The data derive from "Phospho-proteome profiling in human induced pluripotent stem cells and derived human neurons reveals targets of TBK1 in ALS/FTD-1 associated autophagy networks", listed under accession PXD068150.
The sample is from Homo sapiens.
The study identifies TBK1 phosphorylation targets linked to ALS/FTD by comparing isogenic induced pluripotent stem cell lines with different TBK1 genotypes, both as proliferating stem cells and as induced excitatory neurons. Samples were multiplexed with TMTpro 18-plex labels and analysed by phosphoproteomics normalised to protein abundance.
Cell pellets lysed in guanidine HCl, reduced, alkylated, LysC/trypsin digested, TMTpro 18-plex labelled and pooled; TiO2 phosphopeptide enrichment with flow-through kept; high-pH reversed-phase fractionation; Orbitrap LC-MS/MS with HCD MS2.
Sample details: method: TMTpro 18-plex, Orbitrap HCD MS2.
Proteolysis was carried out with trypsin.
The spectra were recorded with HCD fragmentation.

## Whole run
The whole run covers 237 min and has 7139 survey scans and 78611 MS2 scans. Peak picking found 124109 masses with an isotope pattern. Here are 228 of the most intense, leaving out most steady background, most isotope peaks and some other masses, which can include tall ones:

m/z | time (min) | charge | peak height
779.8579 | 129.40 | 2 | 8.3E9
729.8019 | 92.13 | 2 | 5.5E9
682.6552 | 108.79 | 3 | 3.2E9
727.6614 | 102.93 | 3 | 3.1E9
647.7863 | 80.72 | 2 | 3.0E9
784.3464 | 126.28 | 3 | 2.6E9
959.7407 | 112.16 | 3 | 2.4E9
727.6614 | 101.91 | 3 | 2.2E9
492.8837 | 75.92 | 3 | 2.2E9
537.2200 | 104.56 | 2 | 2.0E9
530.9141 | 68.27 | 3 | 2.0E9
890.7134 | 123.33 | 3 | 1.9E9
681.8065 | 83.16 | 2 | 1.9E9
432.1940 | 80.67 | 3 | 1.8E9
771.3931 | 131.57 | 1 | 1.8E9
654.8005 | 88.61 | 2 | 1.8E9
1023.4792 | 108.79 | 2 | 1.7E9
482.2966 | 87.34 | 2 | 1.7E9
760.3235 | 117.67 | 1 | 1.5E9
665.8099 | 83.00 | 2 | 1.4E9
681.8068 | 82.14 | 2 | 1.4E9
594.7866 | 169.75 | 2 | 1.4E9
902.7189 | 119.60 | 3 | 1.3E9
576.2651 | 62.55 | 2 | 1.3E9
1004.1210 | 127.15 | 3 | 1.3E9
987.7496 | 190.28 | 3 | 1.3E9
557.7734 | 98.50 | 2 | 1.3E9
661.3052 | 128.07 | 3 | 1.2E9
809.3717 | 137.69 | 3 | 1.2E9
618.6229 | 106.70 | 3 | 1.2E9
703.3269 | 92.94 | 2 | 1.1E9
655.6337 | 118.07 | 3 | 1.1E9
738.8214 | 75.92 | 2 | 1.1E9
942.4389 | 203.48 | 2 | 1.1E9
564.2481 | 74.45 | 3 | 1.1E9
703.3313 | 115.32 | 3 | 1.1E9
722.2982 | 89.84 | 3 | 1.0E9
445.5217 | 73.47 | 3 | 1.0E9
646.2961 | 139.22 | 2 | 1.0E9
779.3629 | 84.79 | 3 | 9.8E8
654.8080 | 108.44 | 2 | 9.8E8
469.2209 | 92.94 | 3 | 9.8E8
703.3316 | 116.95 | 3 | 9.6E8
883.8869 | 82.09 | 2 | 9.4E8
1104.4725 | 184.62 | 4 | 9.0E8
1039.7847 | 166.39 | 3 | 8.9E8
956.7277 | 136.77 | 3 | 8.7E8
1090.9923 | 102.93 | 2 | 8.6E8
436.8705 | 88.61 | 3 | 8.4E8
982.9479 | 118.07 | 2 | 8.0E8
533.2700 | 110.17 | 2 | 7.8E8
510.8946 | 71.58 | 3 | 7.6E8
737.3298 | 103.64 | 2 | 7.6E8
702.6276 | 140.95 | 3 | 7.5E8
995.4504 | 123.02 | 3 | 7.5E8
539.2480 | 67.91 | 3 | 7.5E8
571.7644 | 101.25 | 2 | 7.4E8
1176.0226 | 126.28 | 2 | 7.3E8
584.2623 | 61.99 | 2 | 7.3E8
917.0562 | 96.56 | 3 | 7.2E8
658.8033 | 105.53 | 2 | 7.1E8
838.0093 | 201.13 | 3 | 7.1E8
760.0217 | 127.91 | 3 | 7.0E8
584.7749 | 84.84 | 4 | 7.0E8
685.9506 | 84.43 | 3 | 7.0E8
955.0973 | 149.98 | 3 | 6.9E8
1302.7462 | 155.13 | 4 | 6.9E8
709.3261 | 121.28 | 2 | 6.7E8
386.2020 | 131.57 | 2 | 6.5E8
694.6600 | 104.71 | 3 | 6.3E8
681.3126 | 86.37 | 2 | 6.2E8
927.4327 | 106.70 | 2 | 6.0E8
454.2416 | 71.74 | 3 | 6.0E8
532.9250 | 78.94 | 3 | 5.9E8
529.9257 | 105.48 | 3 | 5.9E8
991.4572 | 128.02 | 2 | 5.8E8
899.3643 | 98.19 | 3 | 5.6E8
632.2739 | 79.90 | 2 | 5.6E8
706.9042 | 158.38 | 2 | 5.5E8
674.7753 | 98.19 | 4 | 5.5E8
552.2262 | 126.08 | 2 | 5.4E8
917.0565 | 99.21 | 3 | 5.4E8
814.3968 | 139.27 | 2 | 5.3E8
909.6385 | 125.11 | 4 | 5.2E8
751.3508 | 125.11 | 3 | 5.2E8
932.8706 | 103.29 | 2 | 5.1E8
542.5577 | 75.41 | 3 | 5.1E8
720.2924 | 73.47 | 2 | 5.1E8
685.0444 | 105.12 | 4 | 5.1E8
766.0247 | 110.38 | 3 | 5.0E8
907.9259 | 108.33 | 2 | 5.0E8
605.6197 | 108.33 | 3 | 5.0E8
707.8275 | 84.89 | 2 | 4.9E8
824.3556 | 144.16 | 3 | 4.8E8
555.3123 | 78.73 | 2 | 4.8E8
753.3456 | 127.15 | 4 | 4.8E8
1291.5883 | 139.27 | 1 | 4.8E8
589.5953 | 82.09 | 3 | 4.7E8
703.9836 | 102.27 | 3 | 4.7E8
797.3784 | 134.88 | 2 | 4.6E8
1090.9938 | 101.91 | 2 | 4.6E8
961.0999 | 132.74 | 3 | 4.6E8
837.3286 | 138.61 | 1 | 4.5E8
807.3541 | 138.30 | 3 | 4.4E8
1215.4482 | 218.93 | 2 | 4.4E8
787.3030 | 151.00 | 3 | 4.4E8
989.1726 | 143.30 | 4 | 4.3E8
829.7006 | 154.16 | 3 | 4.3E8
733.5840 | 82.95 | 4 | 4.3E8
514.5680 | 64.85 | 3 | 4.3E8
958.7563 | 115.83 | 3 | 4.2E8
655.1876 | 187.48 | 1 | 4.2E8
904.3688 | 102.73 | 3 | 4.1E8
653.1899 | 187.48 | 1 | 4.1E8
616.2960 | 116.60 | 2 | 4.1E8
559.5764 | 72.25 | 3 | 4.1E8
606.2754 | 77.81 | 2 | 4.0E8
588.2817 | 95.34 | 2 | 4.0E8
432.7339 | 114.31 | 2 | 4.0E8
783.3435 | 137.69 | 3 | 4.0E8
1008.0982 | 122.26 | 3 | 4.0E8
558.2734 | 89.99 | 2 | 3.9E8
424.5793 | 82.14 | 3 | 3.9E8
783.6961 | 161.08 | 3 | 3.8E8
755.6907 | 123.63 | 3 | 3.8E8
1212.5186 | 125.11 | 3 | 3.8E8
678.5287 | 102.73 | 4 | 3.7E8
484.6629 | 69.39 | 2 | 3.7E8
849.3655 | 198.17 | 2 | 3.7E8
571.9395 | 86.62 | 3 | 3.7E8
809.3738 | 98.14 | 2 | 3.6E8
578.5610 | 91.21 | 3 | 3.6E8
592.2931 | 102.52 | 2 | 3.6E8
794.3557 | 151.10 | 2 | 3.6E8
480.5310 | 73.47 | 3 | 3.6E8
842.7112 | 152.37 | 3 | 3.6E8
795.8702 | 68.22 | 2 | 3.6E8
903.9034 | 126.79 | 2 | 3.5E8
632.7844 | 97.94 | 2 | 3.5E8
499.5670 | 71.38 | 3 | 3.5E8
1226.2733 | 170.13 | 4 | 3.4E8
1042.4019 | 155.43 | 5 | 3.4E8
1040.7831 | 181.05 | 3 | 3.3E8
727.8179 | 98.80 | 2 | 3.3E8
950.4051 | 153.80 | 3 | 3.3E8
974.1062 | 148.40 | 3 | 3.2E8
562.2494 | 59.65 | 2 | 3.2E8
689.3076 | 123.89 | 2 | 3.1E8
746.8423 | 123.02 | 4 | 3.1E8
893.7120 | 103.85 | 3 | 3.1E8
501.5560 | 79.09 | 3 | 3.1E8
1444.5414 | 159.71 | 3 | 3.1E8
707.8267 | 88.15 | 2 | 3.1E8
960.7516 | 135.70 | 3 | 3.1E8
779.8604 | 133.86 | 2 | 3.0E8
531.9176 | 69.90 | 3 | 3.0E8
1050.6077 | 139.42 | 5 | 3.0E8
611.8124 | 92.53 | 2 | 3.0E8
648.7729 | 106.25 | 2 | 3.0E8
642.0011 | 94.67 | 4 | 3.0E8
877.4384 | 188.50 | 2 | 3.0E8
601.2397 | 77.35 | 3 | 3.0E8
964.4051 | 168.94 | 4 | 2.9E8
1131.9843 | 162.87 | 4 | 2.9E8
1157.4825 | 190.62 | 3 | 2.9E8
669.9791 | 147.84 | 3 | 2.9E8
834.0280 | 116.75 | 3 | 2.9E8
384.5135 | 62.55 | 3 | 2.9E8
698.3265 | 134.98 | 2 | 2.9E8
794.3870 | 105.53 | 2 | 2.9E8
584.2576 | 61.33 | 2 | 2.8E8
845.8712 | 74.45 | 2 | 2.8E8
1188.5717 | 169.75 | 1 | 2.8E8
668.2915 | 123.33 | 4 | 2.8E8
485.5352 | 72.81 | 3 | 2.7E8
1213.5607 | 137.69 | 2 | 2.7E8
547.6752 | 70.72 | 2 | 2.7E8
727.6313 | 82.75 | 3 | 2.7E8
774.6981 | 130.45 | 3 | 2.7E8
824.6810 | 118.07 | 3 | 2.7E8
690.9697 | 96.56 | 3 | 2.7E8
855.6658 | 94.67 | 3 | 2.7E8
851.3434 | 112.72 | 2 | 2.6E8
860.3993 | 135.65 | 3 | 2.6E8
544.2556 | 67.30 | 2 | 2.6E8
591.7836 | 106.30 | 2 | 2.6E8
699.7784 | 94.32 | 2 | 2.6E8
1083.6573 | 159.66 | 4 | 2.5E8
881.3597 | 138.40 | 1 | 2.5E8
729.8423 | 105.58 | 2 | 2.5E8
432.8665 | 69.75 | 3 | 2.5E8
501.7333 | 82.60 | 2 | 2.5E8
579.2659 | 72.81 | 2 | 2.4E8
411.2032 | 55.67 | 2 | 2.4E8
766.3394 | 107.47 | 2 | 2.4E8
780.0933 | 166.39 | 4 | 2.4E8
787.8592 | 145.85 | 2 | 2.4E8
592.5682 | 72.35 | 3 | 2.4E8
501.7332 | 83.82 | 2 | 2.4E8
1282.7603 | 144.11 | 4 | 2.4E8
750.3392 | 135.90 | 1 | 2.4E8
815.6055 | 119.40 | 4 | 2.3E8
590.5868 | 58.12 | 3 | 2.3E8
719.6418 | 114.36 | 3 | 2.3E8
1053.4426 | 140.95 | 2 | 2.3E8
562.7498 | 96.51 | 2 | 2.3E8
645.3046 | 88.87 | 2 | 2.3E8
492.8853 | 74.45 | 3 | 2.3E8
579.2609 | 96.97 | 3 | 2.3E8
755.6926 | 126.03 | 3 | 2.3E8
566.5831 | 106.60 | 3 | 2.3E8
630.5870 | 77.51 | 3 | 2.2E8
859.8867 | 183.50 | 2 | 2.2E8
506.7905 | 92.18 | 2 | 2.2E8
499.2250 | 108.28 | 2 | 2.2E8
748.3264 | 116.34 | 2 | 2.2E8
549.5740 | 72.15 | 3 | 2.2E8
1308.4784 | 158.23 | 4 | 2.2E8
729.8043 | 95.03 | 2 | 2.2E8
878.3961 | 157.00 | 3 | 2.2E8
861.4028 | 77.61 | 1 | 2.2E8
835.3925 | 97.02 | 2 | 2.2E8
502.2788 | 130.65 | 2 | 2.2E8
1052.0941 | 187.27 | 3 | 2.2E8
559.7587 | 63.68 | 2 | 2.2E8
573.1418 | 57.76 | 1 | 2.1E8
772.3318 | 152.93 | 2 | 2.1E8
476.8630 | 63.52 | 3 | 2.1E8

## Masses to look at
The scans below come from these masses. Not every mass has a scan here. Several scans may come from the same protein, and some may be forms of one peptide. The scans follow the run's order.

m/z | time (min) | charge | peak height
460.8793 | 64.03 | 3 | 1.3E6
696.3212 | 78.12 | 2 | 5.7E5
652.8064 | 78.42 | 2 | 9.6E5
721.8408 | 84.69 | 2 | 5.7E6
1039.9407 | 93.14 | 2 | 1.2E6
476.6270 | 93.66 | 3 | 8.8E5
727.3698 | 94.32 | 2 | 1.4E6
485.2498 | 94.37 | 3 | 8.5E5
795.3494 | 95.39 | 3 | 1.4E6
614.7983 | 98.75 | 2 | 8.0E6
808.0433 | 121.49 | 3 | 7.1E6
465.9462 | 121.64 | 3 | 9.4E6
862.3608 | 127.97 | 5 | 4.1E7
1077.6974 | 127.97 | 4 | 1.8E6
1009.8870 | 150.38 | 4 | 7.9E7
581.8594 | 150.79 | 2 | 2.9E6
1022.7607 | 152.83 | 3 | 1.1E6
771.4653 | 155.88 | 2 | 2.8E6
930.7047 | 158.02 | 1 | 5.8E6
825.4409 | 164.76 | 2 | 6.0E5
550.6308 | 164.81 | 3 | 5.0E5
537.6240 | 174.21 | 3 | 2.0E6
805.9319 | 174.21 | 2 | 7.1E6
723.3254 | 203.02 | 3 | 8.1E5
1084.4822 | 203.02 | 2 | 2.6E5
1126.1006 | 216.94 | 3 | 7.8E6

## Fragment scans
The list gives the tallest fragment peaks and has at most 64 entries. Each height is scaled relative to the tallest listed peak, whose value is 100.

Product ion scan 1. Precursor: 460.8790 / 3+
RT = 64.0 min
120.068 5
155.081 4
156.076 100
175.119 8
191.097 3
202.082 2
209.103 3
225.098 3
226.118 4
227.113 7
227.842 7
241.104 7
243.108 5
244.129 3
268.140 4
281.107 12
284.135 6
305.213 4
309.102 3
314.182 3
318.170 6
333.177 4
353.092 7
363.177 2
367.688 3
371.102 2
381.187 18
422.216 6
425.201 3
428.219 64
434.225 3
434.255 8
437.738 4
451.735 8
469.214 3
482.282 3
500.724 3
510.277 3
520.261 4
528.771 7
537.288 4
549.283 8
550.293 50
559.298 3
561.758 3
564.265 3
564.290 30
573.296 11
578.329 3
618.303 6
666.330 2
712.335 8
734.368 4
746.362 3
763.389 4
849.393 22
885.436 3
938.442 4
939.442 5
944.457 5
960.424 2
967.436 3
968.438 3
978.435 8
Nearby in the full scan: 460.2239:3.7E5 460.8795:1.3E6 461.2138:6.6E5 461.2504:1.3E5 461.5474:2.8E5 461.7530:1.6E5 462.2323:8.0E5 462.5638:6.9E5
Proposed peptide: [TMTpro]-EDS[Phospho]QRPGAH [0.99]
Explained peaks: y1 = 156.076; p-98^3+ = 428.219; b8-98^2+ = 564.290; y8-98 = 849.393; y4 = 381.187; b5-98^2+ = 451.735; b1 = 434.255; b2 = 549.283; b7-98^2+ = 528.771; y2 = 227.113; b3-98 = 618.303; y3 = 284.135; y6^2+ = 333.177; internal-PG = 155.081; y5-17 = 520.261; y5 = 537.288; y7-98 = 734.368; tag ion = 305.213; internal-PGA = 226.118; y8-98^2+ = 425.201; y7-98^2+ = 367.688; y2-18 = 209.103; b5^2+ = 500.724; b4-98 = 746.362; y4^2+ = 191.097; y4-18 = 363.177

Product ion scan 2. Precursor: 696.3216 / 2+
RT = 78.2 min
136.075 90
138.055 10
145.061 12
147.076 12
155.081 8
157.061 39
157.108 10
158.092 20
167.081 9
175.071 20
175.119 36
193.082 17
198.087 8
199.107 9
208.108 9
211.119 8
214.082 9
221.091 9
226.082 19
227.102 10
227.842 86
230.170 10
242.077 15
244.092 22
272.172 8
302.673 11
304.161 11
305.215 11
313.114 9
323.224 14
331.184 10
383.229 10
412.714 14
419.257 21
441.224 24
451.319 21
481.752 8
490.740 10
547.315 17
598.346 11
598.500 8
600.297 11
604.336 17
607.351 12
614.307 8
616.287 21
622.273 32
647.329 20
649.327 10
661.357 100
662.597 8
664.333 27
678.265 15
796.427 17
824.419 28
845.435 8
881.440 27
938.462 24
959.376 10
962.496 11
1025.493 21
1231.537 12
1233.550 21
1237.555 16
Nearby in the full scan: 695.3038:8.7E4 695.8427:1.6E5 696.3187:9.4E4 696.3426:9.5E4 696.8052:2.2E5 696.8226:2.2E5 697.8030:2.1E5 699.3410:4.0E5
Proposed peptide: [TMTpro]-NQGGYGGSSSSS [0.99]
Explained peaks: b4 = 661.357; imm(Y) = 136.075; b5 = 824.419; b6 = 881.440; b7 = 938.462; b8 = 1025.493; b1 = 419.257; y2-18 = 175.071; b2 = 547.315; a5 = 796.427; y2 = 193.082; b3 = 604.336; tag ion = 305.215

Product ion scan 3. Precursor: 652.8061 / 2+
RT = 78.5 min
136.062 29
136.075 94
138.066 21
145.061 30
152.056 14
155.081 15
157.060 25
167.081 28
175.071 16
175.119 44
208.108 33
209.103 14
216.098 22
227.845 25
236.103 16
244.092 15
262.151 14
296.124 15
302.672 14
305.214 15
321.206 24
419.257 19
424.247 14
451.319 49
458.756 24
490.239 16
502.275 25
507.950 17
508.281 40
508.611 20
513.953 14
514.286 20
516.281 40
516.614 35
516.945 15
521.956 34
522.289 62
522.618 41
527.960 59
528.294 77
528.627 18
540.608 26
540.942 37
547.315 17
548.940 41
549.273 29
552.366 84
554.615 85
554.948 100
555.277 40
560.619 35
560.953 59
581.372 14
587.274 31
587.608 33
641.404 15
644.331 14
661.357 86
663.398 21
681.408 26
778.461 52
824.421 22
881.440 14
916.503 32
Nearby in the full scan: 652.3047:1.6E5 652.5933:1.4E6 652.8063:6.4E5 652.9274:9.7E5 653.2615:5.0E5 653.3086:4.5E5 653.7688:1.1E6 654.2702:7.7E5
Against scan 2, this peptide measures about 87.03 Da lighter. Shared peaks include scan 2's b1, b2, b4, b5 and b6.
Proposed peptide: [TMTpro]-NQGGYGGSSSS [0.65]
Explained peaks: imm(Y) = 136.075; b4 = 661.357; b5 = 824.421; b1 = 419.257; b2 = 547.315; y2-18 = 175.071; tag ion = 305.214; b6 = 881.440; b4-17 = 644.331

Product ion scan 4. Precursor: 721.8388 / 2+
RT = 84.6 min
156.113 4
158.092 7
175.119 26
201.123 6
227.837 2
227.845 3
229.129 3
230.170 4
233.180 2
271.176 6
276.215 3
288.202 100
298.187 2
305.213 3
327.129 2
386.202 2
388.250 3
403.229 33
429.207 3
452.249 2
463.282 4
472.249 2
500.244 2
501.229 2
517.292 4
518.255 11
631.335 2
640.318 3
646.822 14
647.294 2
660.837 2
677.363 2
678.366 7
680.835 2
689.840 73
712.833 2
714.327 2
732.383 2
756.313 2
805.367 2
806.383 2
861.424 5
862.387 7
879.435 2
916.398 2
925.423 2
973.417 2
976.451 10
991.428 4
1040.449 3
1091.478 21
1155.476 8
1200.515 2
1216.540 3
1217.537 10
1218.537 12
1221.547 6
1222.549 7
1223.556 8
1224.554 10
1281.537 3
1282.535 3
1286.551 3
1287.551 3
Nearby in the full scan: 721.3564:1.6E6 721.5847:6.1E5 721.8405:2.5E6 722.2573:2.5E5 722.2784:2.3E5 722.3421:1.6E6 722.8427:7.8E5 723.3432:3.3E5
Proposed peptide: [TMTpro]-M[Oxidation]EGGTEN[Deamidated]DLR [0.99]
Explained peaks: y2 = 288.202; p-64^2+ = 689.840; y3 = 403.229; y1 = 175.119; b8-64 = 1091.478; y4 = 518.255; b7-64 = 976.451; b8 = 1155.476; y1-17 = 158.092; y8 = 862.387; y2-17 = 271.176; b6-64 = 861.424; y9 = 991.428; b2-64 = 517.292; b7 = 1040.449; tag ion = 305.213; y9-18 = 973.417; y3-17 = 386.202; y5 = 647.294; b5-64 = 732.383; y4-17 = 501.229; y4-18 = 500.244; b1 = 452.249; b6 = 925.423; p-18^2+ = 712.833; b4-64 = 631.335; y7 = 805.367

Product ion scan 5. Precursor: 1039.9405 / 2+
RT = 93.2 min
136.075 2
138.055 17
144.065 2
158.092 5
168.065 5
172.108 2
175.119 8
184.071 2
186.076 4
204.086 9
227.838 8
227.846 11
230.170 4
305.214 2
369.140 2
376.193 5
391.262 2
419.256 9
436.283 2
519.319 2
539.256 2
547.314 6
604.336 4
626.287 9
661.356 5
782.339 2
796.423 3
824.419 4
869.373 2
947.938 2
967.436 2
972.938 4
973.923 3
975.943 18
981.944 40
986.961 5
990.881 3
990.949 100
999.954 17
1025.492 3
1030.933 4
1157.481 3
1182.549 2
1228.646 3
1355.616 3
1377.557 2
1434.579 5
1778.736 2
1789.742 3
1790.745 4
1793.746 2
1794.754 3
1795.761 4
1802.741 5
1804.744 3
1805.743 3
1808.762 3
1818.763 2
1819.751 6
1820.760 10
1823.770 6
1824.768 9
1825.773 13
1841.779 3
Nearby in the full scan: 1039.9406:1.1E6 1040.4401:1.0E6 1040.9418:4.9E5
Proposed peptide: [TMTpro]-NQGGYGGSSSSS[Phospho]SYGSGR [0.45]; else [TMTpro]-NQGGYGGSSSS[Phospho]SSYGSGR [0.35]; else [TMTpro]-NQGGYGGSSS[Phospho]SSSYGSGR [0.15]
Localization is not certain.
Explained peaks (best match): p-98^2+ = 990.949; y6 = 626.287; b1 = 419.256; y1 = 175.119; b2 = 547.314; y16-98 = 1434.579; y1-17 = 158.092; y4 = 376.193; b4 = 661.356; b3 = 604.336; b5 = 824.419; p-18^2+ = 1030.933; y13-98 = 1157.481; b12-98 = 1355.616; b8 = 1025.492; a5 = 796.423; imm(Y) = 136.075; y9-98 = 869.373; y5 = 539.256; a2 = 519.319; tag ion = 305.214; y15-98 = 1377.557; y8-98 = 782.339; a1 = 391.262

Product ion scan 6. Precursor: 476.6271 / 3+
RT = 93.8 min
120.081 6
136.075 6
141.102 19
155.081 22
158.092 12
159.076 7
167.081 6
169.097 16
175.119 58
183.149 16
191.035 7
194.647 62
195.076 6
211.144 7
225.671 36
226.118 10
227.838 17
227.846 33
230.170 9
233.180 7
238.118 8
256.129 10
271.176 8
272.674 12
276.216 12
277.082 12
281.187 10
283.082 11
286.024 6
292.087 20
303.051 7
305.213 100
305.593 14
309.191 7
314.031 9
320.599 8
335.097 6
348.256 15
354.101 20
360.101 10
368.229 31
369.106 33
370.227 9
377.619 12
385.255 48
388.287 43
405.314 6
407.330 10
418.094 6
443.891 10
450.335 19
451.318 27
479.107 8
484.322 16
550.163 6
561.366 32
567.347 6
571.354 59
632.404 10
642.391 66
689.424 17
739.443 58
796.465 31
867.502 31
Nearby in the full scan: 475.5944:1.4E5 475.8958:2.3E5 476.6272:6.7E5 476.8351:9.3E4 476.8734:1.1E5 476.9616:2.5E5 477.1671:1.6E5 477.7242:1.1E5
Proposed peptide: [TMTpro]-KQAGPASVPLR [0.70]; else K[TMTpro]QAGPASVPLR [0.25]
Localization is not certain.
Explained peaks (best match): tag ion = 305.213; y6 = 642.391; y5 = 571.354; y1 = 175.119; y7 = 739.443; y3 = 385.255; b2 = 561.366; y3-17 = 368.229; y9 = 867.502; y8 = 796.465; internal-GP = 155.081; internal-PA-28 = 141.102; b4 = 689.424; internal-PA = 169.097; y4 = 484.322; internal-PL-28 = 183.149; b2-17^2+ = 272.674; y1-17 = 158.092; internal-PAS = 256.129; b2^2+ = 281.187; b3 = 632.404; internal-AGP = 226.118; y7^2+ = 370.227; y2-17 = 271.176; internal-PAS-18 = 238.118; internal-PL = 211.144; internal-AS = 159.076; a1 = 405.314

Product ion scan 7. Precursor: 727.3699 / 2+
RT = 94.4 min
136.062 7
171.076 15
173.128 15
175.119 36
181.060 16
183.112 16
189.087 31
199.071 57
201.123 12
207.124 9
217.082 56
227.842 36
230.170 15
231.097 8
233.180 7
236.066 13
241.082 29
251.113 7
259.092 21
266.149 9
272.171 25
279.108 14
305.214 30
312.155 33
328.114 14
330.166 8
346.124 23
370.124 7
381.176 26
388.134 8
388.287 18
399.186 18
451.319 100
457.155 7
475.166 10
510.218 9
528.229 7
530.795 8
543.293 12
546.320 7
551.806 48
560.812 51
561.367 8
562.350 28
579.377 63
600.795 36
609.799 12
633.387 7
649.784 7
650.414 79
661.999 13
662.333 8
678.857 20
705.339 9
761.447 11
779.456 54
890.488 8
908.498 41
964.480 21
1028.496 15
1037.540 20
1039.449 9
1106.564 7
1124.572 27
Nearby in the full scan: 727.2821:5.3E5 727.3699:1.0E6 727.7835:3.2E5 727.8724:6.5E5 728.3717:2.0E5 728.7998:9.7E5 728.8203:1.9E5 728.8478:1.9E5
Proposed peptide: ESLSEEEAQK[TMTpro] [0.99]
Explained peaks: y1 = 451.319; y3 = 650.414; y2 = 579.377; b2-18 = 199.071; b2 = 217.082; y4 = 779.456; y5 = 908.498; b3-18 = 312.155; a2 = 189.087; tag ion = 305.214; internal-EE-18 = 241.082; y2-17 = 562.350; y7 = 1124.572; internal-SEE = 346.124; internal-EE = 259.092; y6 = 1037.540; b4-18 = 399.186; internal-SL-18 = 183.112; internal-SL-28 = 173.128; internal-SEE-18 = 328.114; internal-SL = 201.123; y4-18 = 761.447; internal-SEEE = 475.166; internal-EE-28 = 231.097; y2-18 = 561.367; internal-EEE = 388.134; y5-18 = 890.488; b3 = 330.166; y3-17 = 633.387; internal-EEE-18 = 370.124; y7-18 = 1106.564; b5-18 = 528.229

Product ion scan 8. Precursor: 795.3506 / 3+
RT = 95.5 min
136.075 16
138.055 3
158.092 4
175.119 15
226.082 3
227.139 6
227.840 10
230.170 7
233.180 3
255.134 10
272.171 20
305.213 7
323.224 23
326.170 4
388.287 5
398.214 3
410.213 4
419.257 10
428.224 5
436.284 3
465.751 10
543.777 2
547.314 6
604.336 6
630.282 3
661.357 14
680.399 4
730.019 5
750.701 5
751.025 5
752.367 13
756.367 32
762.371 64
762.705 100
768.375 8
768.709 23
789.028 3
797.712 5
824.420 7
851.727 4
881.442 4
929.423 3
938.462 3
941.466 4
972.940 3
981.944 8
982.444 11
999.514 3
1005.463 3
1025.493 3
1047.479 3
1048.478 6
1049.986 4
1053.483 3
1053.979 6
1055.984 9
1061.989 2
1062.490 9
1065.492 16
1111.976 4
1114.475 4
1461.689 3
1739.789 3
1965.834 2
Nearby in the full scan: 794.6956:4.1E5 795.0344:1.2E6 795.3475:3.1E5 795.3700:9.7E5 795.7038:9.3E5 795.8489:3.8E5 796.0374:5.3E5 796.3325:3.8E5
Proposed peptide: [TMTpro]-NQGGYGGSSSSSSYGS[Phospho]GRRF at M+2 [0.25]; else [TMTpro]-NQGGYGGSSSSSS[Phospho]YGSGRRF at M+2 [0.15]; else [TMTpro]-NQGGYGGSS[Phospho]SSSSYGSGRRF at M+2 [0.10]; else [TMTpro]-NQGGYGGSSS[Phospho]SSSYGSGRRF at M+2 [0.10]
Localization is not certain.
Explained peaks (best match): imm(Y) = 136.075; b4 = 661.357; b18-98^2+ isotope = 982.444; b1 = 419.257; b18-98^2+ = 981.944; tag ion = 305.213; b5 = 824.420; b3 = 604.336; b2 = 547.314; b6 = 881.442; b7 = 938.462; b8 = 1025.493

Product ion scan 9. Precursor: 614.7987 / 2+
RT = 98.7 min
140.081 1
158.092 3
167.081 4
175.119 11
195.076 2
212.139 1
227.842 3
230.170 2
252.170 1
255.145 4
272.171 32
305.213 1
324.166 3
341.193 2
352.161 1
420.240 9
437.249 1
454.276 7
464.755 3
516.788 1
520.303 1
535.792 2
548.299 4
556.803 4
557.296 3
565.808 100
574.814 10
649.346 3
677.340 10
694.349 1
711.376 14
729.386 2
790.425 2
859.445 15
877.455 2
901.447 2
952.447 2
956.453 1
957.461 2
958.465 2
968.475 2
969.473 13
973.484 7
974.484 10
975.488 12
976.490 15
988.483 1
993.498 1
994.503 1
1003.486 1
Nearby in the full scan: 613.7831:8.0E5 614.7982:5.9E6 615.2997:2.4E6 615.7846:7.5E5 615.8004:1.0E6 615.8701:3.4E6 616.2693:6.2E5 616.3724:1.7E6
Proposed peptide: [TMTpro]-DQELS[Phospho]PR [0.90]
Explained peaks: p-98^2+ = 565.808; y2 = 272.171; b5-98 = 859.445; y6-98 = 711.376; y1 = 175.119; b3 = 677.340; b1 = 420.240; y4-98 = 454.276; y2-17 = 255.145; b2 = 548.299; y1-17 = 158.092; a3 = 649.346; b4 = 790.425; y3-98 = 341.193; tag ion = 305.213; a2 = 520.303

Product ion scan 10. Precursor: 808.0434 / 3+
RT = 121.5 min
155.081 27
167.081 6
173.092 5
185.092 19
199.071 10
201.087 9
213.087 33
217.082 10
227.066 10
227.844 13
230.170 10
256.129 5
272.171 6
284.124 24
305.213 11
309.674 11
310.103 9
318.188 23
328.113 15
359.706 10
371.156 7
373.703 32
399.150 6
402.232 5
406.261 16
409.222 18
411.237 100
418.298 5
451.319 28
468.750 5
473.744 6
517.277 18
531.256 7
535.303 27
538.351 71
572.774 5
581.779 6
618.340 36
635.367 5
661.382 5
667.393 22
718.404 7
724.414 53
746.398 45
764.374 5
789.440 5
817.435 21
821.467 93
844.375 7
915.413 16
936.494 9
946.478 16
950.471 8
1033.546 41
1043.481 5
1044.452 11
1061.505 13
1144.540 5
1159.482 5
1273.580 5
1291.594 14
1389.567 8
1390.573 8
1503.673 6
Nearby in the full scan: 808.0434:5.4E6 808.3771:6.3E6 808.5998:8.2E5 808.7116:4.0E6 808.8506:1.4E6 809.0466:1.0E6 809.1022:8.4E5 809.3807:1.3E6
Proposed peptide: [TMTpro]-TET[Phospho]QAEDTEPDPGESK[TMTpro] [0.99]
Explained peaks: y5^2+ = 411.237; y5 = 821.467; y2 = 538.351; y4 = 724.414; b4-98 = 746.398; y7 = 1033.546; b3-98 = 618.340; internal-PD = 213.087; y1 = 451.319; internal-PG = 155.081; b2 = 535.303; internal-PGE = 284.124; y3 = 667.393; b5-98 = 817.435; internal-PD-28 = 185.092; y7^2+ = 517.277; b5 = 915.413; b1 = 406.261; b6-98 = 946.478; b9-98 = 1291.594; b7-98 = 1061.505; b6 = 1044.452; tag ion = 305.213; internal-DT = 217.082; internal-DT-18 = 199.071; y6 = 936.494; internal-AE = 201.087; b9 isotope = 1390.573; b9 = 1389.567; b4 = 844.375; internal-PGES = 371.156; internal-DPGE = 399.150; b11-98 = 1503.673; b7 = 1159.482; y5-18^2+ = 402.232; internal-AE-28 = 173.092; y6^2+ = 468.750

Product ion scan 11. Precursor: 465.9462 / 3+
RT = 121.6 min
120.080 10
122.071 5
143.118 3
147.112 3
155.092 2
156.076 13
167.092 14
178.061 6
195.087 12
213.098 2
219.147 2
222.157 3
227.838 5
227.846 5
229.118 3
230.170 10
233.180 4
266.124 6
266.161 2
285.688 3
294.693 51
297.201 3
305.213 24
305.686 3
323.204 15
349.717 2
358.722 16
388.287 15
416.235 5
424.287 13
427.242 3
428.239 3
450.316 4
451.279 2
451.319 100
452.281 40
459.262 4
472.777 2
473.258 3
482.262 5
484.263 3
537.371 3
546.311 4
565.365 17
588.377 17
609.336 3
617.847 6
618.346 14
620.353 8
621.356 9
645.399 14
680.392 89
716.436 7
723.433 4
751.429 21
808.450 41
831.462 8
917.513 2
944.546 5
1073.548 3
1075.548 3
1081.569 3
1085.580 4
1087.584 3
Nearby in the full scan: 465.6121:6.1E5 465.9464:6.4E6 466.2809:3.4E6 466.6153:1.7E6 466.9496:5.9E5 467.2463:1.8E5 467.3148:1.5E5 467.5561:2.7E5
Proposed peptide: [TMTpro]-FLDAGHK[TMTpro] [0.99]
Explained peaks: y1 = 451.319; b3 = 680.392; y2^2+ = 294.693; b5 = 808.450; b1 = 452.281; tag ion = 305.213; b4 = 751.429; b2 = 565.365; y2 = 588.377; y4^2+ = 358.722; y3^2+ = 323.204; y3 = 645.399; internal-GH-28 = 167.092; a1 = 424.287; internal-GH = 195.087; imm(F) = 120.080; y5 = 831.462; y4 = 716.436; internal-AGH = 266.124; y6 = 944.546; y5^2+ = 416.235; a4 = 723.433; a2 = 537.371; internal-LD = 229.118; b6^2+ = 473.258; y6^2+ = 472.777

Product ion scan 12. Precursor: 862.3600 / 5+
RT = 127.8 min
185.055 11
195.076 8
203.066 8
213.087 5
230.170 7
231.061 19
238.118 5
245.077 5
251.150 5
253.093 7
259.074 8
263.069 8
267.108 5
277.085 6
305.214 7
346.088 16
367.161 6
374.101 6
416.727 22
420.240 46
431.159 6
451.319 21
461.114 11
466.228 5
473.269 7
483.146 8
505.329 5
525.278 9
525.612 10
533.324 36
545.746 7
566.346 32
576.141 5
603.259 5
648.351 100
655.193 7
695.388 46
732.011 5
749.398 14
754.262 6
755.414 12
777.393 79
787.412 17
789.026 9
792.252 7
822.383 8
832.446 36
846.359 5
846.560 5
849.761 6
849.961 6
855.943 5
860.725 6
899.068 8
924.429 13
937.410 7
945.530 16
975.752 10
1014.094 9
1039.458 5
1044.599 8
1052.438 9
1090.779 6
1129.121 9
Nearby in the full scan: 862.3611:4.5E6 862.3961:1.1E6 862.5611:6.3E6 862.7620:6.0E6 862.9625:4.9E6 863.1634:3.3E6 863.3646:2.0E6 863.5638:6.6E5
Proposed peptide: [TMTpro]-DLDEM[Oxidation]DDDDDDDDVGDHDDDHPGM[Oxidation]EVVLHEDK[TMTpro] [0.90]
Explained peaks: b3 = 648.351; b4 = 777.393; y3 = 695.388; b1 = 420.240; y4 = 832.446; b2 = 533.324; y2 = 566.346; y4^2+ = 416.727; y1 = 451.319; internal-DD = 231.061; y11^2+ = 787.412; y5 = 945.530; internal-DDD = 346.088; a4 = 749.398; b5 = 924.429; y11-64^2+ = 755.414; internal-DDDD = 461.114; y11^3+ isotope = 525.612; y18^3+ = 789.026; y11^3+ = 525.278; internal-DHDD = 483.146; internal-DD-28 = 203.066; internal-M[Oxidation]D = 263.069; internal-EM[Oxidation]-18 = 259.074; y6 = 1044.599; internal-DH = 253.093; tag ion = 305.214; y5^2+ = 473.269; internal-EM[Oxidation] = 277.085; internal-PGM[Oxidation]E = 431.159; a2 = 505.329; b6 = 1039.458; internal-LH = 251.150; internal-DE = 245.077; internal-HE = 267.108; y12^2+ = 855.943

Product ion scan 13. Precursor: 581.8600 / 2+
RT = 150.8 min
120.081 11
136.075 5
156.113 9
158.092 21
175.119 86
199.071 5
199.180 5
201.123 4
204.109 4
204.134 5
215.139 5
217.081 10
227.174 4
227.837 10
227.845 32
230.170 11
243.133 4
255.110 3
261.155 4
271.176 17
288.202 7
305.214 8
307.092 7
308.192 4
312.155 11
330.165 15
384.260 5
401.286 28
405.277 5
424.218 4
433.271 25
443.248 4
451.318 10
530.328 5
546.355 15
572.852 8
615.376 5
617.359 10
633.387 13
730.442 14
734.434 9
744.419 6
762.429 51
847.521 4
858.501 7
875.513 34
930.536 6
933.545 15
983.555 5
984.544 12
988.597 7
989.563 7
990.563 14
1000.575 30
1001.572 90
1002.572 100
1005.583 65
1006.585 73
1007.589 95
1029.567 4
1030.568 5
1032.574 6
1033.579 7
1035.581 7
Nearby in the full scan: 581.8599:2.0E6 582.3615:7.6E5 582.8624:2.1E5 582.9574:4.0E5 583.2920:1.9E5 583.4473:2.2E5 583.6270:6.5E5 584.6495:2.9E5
Proposed peptide: [TMTpro]-QLSELLR [0.85]; else [TMTpro]-QLSEILR [0.10]
Leucine and isoleucine cannot be told apart here.
Explained peaks (best match): y1 = 175.119; b4 = 762.429; b5 = 875.513; y3 = 401.286; b1 = 433.271; y1-17 = 158.092; y2-17 = 271.176; b2 = 546.355; internal-LSE = 330.165; y6 = 730.442; b3 = 633.387; internal-LSE-18 = 312.155; y5 = 617.359; a4 = 734.434; tag ion = 305.214; p-18^2+ = 572.852; y2 = 288.202; b6 = 988.597; b4-18 = 744.419; a1 = 405.277; y3-17 = 384.260; y4 = 530.328; b3-18 = 615.376; internal-LSEL = 443.248; a5 = 847.521

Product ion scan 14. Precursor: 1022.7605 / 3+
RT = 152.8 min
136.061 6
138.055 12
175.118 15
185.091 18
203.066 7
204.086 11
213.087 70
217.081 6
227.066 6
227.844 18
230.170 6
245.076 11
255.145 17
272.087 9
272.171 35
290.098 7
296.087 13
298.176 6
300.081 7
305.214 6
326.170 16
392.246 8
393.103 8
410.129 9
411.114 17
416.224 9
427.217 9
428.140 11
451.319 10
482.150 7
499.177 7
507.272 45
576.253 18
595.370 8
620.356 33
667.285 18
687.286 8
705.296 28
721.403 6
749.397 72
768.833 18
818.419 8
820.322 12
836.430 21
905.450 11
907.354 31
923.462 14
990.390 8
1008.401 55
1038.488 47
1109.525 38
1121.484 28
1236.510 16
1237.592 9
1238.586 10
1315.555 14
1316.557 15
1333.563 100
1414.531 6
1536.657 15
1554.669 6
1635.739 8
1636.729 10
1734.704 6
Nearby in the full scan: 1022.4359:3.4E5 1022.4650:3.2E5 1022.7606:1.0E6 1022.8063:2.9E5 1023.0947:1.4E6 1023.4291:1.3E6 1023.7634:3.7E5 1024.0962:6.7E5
Proposed peptide: [TMTpro]-SDLESSDAQS[Phospho]DDVPDITSDEC[Carbamidomethyl]GSPR [0.99]
Explained peaks: y12 = 1333.563; b4 = 749.397; internal-PD = 213.087; y9 = 1008.401; b7 = 1038.488; b2 = 507.272; b8 = 1109.525; y2 = 272.171; b3 = 620.356; y8 = 907.354; y6 = 705.296; y10 = 1121.484; b5 = 836.430; internal-SP = 185.091; y12^2+ = 667.285; y5 = 576.253; y2-17 = 255.145; internal-PDI = 326.170; y11 = 1236.510; y1 = 175.118; b12-98 = 1536.657; y12-18 isotope = 1316.557; y12-18 = 1315.555; b6 = 923.462; y7 = 820.322; b6-18 = 905.450; internal-DE = 245.076; b13-98 isotope = 1636.729; b9 isotope = 1238.586; y4 = 416.224; internal-PDIT = 427.217; b9 = 1237.592; internal-SSD-18 = 272.087; b13-98 = 1635.739; y9-18 = 990.390; y6-18 = 687.286; b5-18 = 818.419; b1 = 392.246; internal-SSD = 290.098; internal-SD = 203.066; tag ion = 305.214; a4 = 721.403; internal-DE-18 = 227.066; internal-ES = 217.081

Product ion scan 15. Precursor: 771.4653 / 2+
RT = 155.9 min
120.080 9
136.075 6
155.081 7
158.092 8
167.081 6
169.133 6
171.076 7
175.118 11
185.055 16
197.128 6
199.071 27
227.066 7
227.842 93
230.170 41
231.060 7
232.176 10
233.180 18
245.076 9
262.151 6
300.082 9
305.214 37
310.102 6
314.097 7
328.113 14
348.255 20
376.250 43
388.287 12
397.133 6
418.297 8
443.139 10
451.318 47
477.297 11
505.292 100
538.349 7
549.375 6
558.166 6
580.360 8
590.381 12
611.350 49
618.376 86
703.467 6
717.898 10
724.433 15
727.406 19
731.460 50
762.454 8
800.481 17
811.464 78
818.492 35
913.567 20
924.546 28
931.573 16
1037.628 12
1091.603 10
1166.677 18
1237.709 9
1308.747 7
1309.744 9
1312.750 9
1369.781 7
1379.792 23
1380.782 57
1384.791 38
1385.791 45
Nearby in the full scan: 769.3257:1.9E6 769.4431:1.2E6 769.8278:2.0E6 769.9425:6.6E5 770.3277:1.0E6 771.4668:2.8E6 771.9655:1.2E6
Proposed peptide: [TMTpro]-AEIISLC[Carbamidomethyl]K[TMTpro] [0.99]
Explained peaks: b2 = 505.292; b3 = 618.376; y4 = 811.464; b4 = 731.460; y2 = 611.350; y1 = 451.318; b1 = 376.250; tag ion = 305.214; b5 = 818.492; y5 = 924.546; a1 = 348.255; b6-18 = 913.567; y7 = 1166.677; b5-18 = 800.481; b6 = 931.573; y3 = 724.433; y6 = 1037.628; a3 = 590.381; a2 = 477.297; b7 = 1091.603; p-18^2+ = 762.454; a4 = 703.467

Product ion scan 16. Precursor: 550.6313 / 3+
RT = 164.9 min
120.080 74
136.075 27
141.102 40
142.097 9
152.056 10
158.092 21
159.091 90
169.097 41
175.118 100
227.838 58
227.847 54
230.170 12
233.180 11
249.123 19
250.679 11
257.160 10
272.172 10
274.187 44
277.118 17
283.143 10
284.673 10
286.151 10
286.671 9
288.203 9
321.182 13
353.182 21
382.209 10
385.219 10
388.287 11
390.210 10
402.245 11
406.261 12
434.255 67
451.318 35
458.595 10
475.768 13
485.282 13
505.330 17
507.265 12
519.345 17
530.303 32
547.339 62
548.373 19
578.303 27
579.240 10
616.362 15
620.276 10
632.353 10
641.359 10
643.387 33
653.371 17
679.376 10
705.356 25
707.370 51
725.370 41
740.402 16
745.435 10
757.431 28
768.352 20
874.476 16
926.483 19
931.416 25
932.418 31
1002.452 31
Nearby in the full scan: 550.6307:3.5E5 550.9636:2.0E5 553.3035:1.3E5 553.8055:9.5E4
Proposed peptide: [TMTpro]-EIC[Carbamidomethyl]WNLQNIR [0.99]
Explained peaks: y1 = 175.118; imm(W) = 159.091; b1 = 434.255; b2 = 547.339; b3 = 707.370; y5 = 643.387; y4 = 530.303; y6 = 757.431; y1-17 = 158.092; y7-17 = 926.483; a2 = 519.345; y6-17 = 740.402; a1 = 406.261; y3 = 402.245; a3 = 679.376; y3-17 = 385.219; y2 = 288.203

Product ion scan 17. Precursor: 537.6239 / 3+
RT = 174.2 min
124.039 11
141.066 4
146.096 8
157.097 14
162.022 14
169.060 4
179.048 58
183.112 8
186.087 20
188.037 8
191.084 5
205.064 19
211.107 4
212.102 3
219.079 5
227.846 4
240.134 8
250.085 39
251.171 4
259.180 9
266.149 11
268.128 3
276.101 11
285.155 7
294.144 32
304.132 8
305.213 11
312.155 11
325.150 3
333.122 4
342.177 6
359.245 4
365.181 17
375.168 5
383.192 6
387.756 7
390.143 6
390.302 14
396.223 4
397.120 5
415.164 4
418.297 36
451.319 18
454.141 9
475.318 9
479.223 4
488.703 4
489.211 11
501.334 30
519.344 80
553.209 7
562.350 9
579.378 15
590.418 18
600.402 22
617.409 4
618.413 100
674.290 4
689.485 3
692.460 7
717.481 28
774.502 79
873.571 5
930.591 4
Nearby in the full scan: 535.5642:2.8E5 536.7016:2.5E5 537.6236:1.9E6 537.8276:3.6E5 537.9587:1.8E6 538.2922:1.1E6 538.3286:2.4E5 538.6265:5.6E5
Proposed peptide: [TMTpro]-ITVVGVGQVGM[Oxidation]AC[Carbamidomethyl] [0.99]
Explained peaks: b3 = 618.413; b2 = 519.344; b5 = 774.502; y1 = 179.048; y2 = 250.085; b1 = 418.297; b2-18 = 501.334; b4 = 717.481; b3-18 = 600.402; internal-GQ = 186.087; internal-GM[Oxidation] = 205.064; a3 = 590.418; internal-VG = 157.097; a1 = 390.302; tag ion = 305.213; y5-64 = 489.211; internal-GM[Oxidation]A = 276.101; y4 = 454.141; internal-VGM[Oxidation] = 304.132; internal-VGQ = 285.155; y5 = 553.209; y4-64 = 390.143; internal-GVGQ = 342.177; y3 = 397.120; internal-VGM[Oxidation]A = 375.168; b6 = 873.571; internal-M[Oxidation]A-28 = 191.084; internal-M[Oxidation]A = 219.079; y7-64 = 674.290; b7 = 930.591; y3-64 = 333.122; a4 = 689.485

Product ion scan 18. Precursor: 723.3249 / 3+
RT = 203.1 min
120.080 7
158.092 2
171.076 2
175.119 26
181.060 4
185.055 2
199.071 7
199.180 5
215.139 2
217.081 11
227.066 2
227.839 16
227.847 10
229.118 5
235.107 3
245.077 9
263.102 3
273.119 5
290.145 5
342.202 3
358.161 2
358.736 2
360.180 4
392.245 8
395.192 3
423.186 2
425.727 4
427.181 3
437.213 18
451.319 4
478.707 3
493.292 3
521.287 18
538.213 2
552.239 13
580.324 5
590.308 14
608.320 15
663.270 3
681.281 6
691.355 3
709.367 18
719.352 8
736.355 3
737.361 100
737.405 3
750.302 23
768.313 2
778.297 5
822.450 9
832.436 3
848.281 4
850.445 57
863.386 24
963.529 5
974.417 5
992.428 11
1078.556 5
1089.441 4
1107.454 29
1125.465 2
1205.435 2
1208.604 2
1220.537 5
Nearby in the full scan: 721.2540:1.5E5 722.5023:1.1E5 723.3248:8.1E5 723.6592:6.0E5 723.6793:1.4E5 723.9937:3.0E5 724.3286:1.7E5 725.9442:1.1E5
Proposed peptide: [TMTpro]-SESELIDELS[Phospho]EDFDR [0.99]
Explained peaks: b4 = 737.361; b5 = 850.445; y9-98 = 1107.454; y1 = 175.119; y7-98 = 863.386; y6-98 = 750.302; b2 = 521.287; y3 = 437.213; a4 = 709.367; b3 = 608.320; b3-18 = 590.308; y4 = 552.239; y8-98 = 992.428; internal-ES = 217.081; a5 = 822.450; internal-DE = 245.077; b4-18 = 719.352; b1 = 392.245; imm(F) = 120.080; internal-ES-18 = 199.071; y5 = 681.281; b6 = 963.529; y2 = 290.145; y10-98 = 1220.537; b7 = 1078.556; y2-17 = 273.119; a3 = 580.324; internal-ID = 229.118; y6 = 848.281; internal-LID = 342.202; a2 = 493.292; y5-18 = 663.270; b5-18 = 832.436; internal-DF-28 = 235.107; internal-DF = 263.102; y9 = 1205.435; internal-IDE = 358.161; y1-17 = 158.092; internal-DE-18 = 227.066

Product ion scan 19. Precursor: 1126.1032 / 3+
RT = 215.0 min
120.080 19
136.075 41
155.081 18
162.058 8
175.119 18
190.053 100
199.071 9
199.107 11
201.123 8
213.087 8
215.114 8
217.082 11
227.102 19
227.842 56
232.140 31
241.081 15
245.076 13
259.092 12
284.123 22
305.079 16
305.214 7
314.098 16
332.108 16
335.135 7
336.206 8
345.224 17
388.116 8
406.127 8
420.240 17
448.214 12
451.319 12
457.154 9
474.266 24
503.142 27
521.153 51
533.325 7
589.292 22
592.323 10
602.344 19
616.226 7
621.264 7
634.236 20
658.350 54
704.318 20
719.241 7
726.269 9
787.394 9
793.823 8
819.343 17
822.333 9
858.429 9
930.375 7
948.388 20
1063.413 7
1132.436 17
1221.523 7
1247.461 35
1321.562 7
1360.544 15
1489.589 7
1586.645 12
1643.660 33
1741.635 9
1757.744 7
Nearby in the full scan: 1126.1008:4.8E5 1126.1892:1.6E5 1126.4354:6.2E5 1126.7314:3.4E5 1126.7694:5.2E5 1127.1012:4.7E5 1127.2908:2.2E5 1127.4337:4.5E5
Proposed peptide: [Acetyl]-M[Oxidation]DTDLYDEFGNYIGPELDS[Phospho]DEDDDELGR [0.99]
Explained peaks: b1 = 190.053; b4 = 521.153; imm(Y) = 136.075; y11-98 = 1247.461; y15-98 = 1643.660; y2 = 232.140; b4-18 = 503.142; y4 = 474.266; y5 = 589.292; internal-GPE = 284.123; y6 = 704.318; b5 = 634.236; y8 = 948.388; internal-PE = 227.102; imm(F) = 120.080; y1 = 175.119; internal-GP = 155.081; y7 = 819.343; y3 = 345.224; y10-98 = 1132.436; internal-DTD = 332.108; internal-DTD-18 = 314.098; b2 = 305.079; y12-98 = 1360.544; b2-64 = 241.081; internal-DE = 245.076; y14-98 = 1586.645; internal-PE-28 = 199.107; internal-DT = 217.082; b4-64 = 457.154; internal-DT-18 = 199.071; y15-98^2+ = 822.333; y15 = 1741.635; a1 = 162.058; y2-17 = 215.114; b3-18 = 388.116; y14-98^2+ = 793.823; b3 = 406.127; y13-98 = 1489.589; b5-18 = 616.226; internal-GNY = 335.135; y8-18 = 930.375; y9 = 1063.413

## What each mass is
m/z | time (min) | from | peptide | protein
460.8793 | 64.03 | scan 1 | [TMTpro]-EDS[Phospho]QRPGAH | HNRNPA1 (or a close relative)
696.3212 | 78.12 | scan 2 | [TMTpro]-NQGGYGGSSSSS | HNRNPA1 (or a close relative)
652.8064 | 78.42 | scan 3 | [TMTpro]-NQGGYGGSSSS (uncertain) | HNRNPA1 (or a close relative), if the peptide is right
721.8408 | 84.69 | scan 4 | [TMTpro]-M[Oxidation]EGGTEN[Deamidated]DLR | SRRT
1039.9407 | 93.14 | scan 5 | [TMTpro]-NQGGYGGSSSSS[Phospho]SYGSGR (site uncertain) | HNRNPA1 (or a close relative)
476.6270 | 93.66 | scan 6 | [TMTpro]-KQAGPASVPLR (site uncertain) | PDIA3
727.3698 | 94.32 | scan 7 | ESLSEEEAQK[TMTpro] | SRRT
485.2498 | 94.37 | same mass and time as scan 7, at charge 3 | ESLSEEEAQK[TMTpro] | SRRT
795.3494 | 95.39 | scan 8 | [TMTpro]-NQGGYGGSSSSSSYGS[Phospho]GRRF at M+2 (only a guess) | HNRNPA1 (or a close relative), if the peptide is right
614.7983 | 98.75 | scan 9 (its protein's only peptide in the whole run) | [TMTpro]-DQELS[Phospho]PR | NDUFB6 (rests on one peptide)
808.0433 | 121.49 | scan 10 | [TMTpro]-TET[Phospho]QAEDTEPDPGESK[TMTpro] | CREBBP
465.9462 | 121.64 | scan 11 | [TMTpro]-FLDAGHK[TMTpro] | PDIA3
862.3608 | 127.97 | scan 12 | [TMTpro]-DLDEM[Oxidation]DDDDDDDDVGDHDDDHPGM[Oxidation]EVVLHEDK[TMTpro] | EFTUD2
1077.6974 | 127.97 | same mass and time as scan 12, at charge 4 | [TMTpro]-DLDEM[Oxidation]DDDDDDDDVGDHDDDHPGM[Oxidation]EVVLHEDK[TMTpro] | EFTUD2
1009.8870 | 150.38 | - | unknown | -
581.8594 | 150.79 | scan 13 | [TMTpro]-QLSELLR | CREBBP (or a close relative)
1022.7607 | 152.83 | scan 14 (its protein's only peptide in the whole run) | [TMTpro]-SDLESSDAQS[Phospho]DDVPDITSDEC[Carbamidomethyl]GSPR | RNF19B (rests on one peptide)
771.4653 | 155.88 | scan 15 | [TMTpro]-AEIISLC[Carbamidomethyl]K[TMTpro] | SRRT
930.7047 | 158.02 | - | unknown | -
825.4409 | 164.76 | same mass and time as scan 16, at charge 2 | [TMTpro]-EIC[Carbamidomethyl]WNLQNIR | SRRT
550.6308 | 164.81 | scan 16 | [TMTpro]-EIC[Carbamidomethyl]WNLQNIR | SRRT
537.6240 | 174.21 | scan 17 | [TMTpro]-ITVVGVGQVGM[Oxidation]AC[Carbamidomethyl] | LDHB
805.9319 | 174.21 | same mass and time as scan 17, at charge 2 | [TMTpro]-ITVVGVGQVGM[Oxidation]AC[Carbamidomethyl] | LDHB
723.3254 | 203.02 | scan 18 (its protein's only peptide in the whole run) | [TMTpro]-SESELIDELS[Phospho]EDFDR | CAST (rests on one peptide)
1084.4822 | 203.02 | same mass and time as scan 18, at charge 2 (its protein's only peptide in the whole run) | [TMTpro]-SESELIDELS[Phospho]EDFDR | CAST (rests on one peptide)
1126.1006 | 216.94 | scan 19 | [Acetyl]-M[Oxidation]DTDLYDEFGNYIGPELDS[Phospho]DEDDDELGR | EFTUD2

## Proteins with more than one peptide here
- Scans 1, 2 and 5: 3 peptides of Heterogeneous nuclear ribonucleoprotein A1 (HNRNPA1, P09651). These scans cover residues 93-101 and 353-370 of its 372 residues. Each could also come from a close relative. Scans 3 and 8 may belong here too.
- Scans 4, 7, 15 and 16: 4 peptides of Serrate RNA effector molecule homolog (SRRT, Q9BXP5). These scans cover residues 257-266, 435-442, 477-486 and 678-687 of its 876 residues.
- Scans 6 and 11: 2 peptides of Protein disulfide-isomerase A3 (PDIA3, P30101). These scans cover residues 130-140 and 290-296 of its 505 residues.
- Scans 10 and 13: 2 peptides of CREB-binding protein (CREBBP, Q92793). These scans cover residues 69-75 and 999-1014 of its 2442 residues. 1 of the peptides could also come from a close relative.
- Scans 12 and 19: 2 peptides of 116 kDa U5 small nuclear ribonucleoprotein component (EFTUD2, Q15029). These scans cover residues 1-28 and 32-63 of its 972 residues.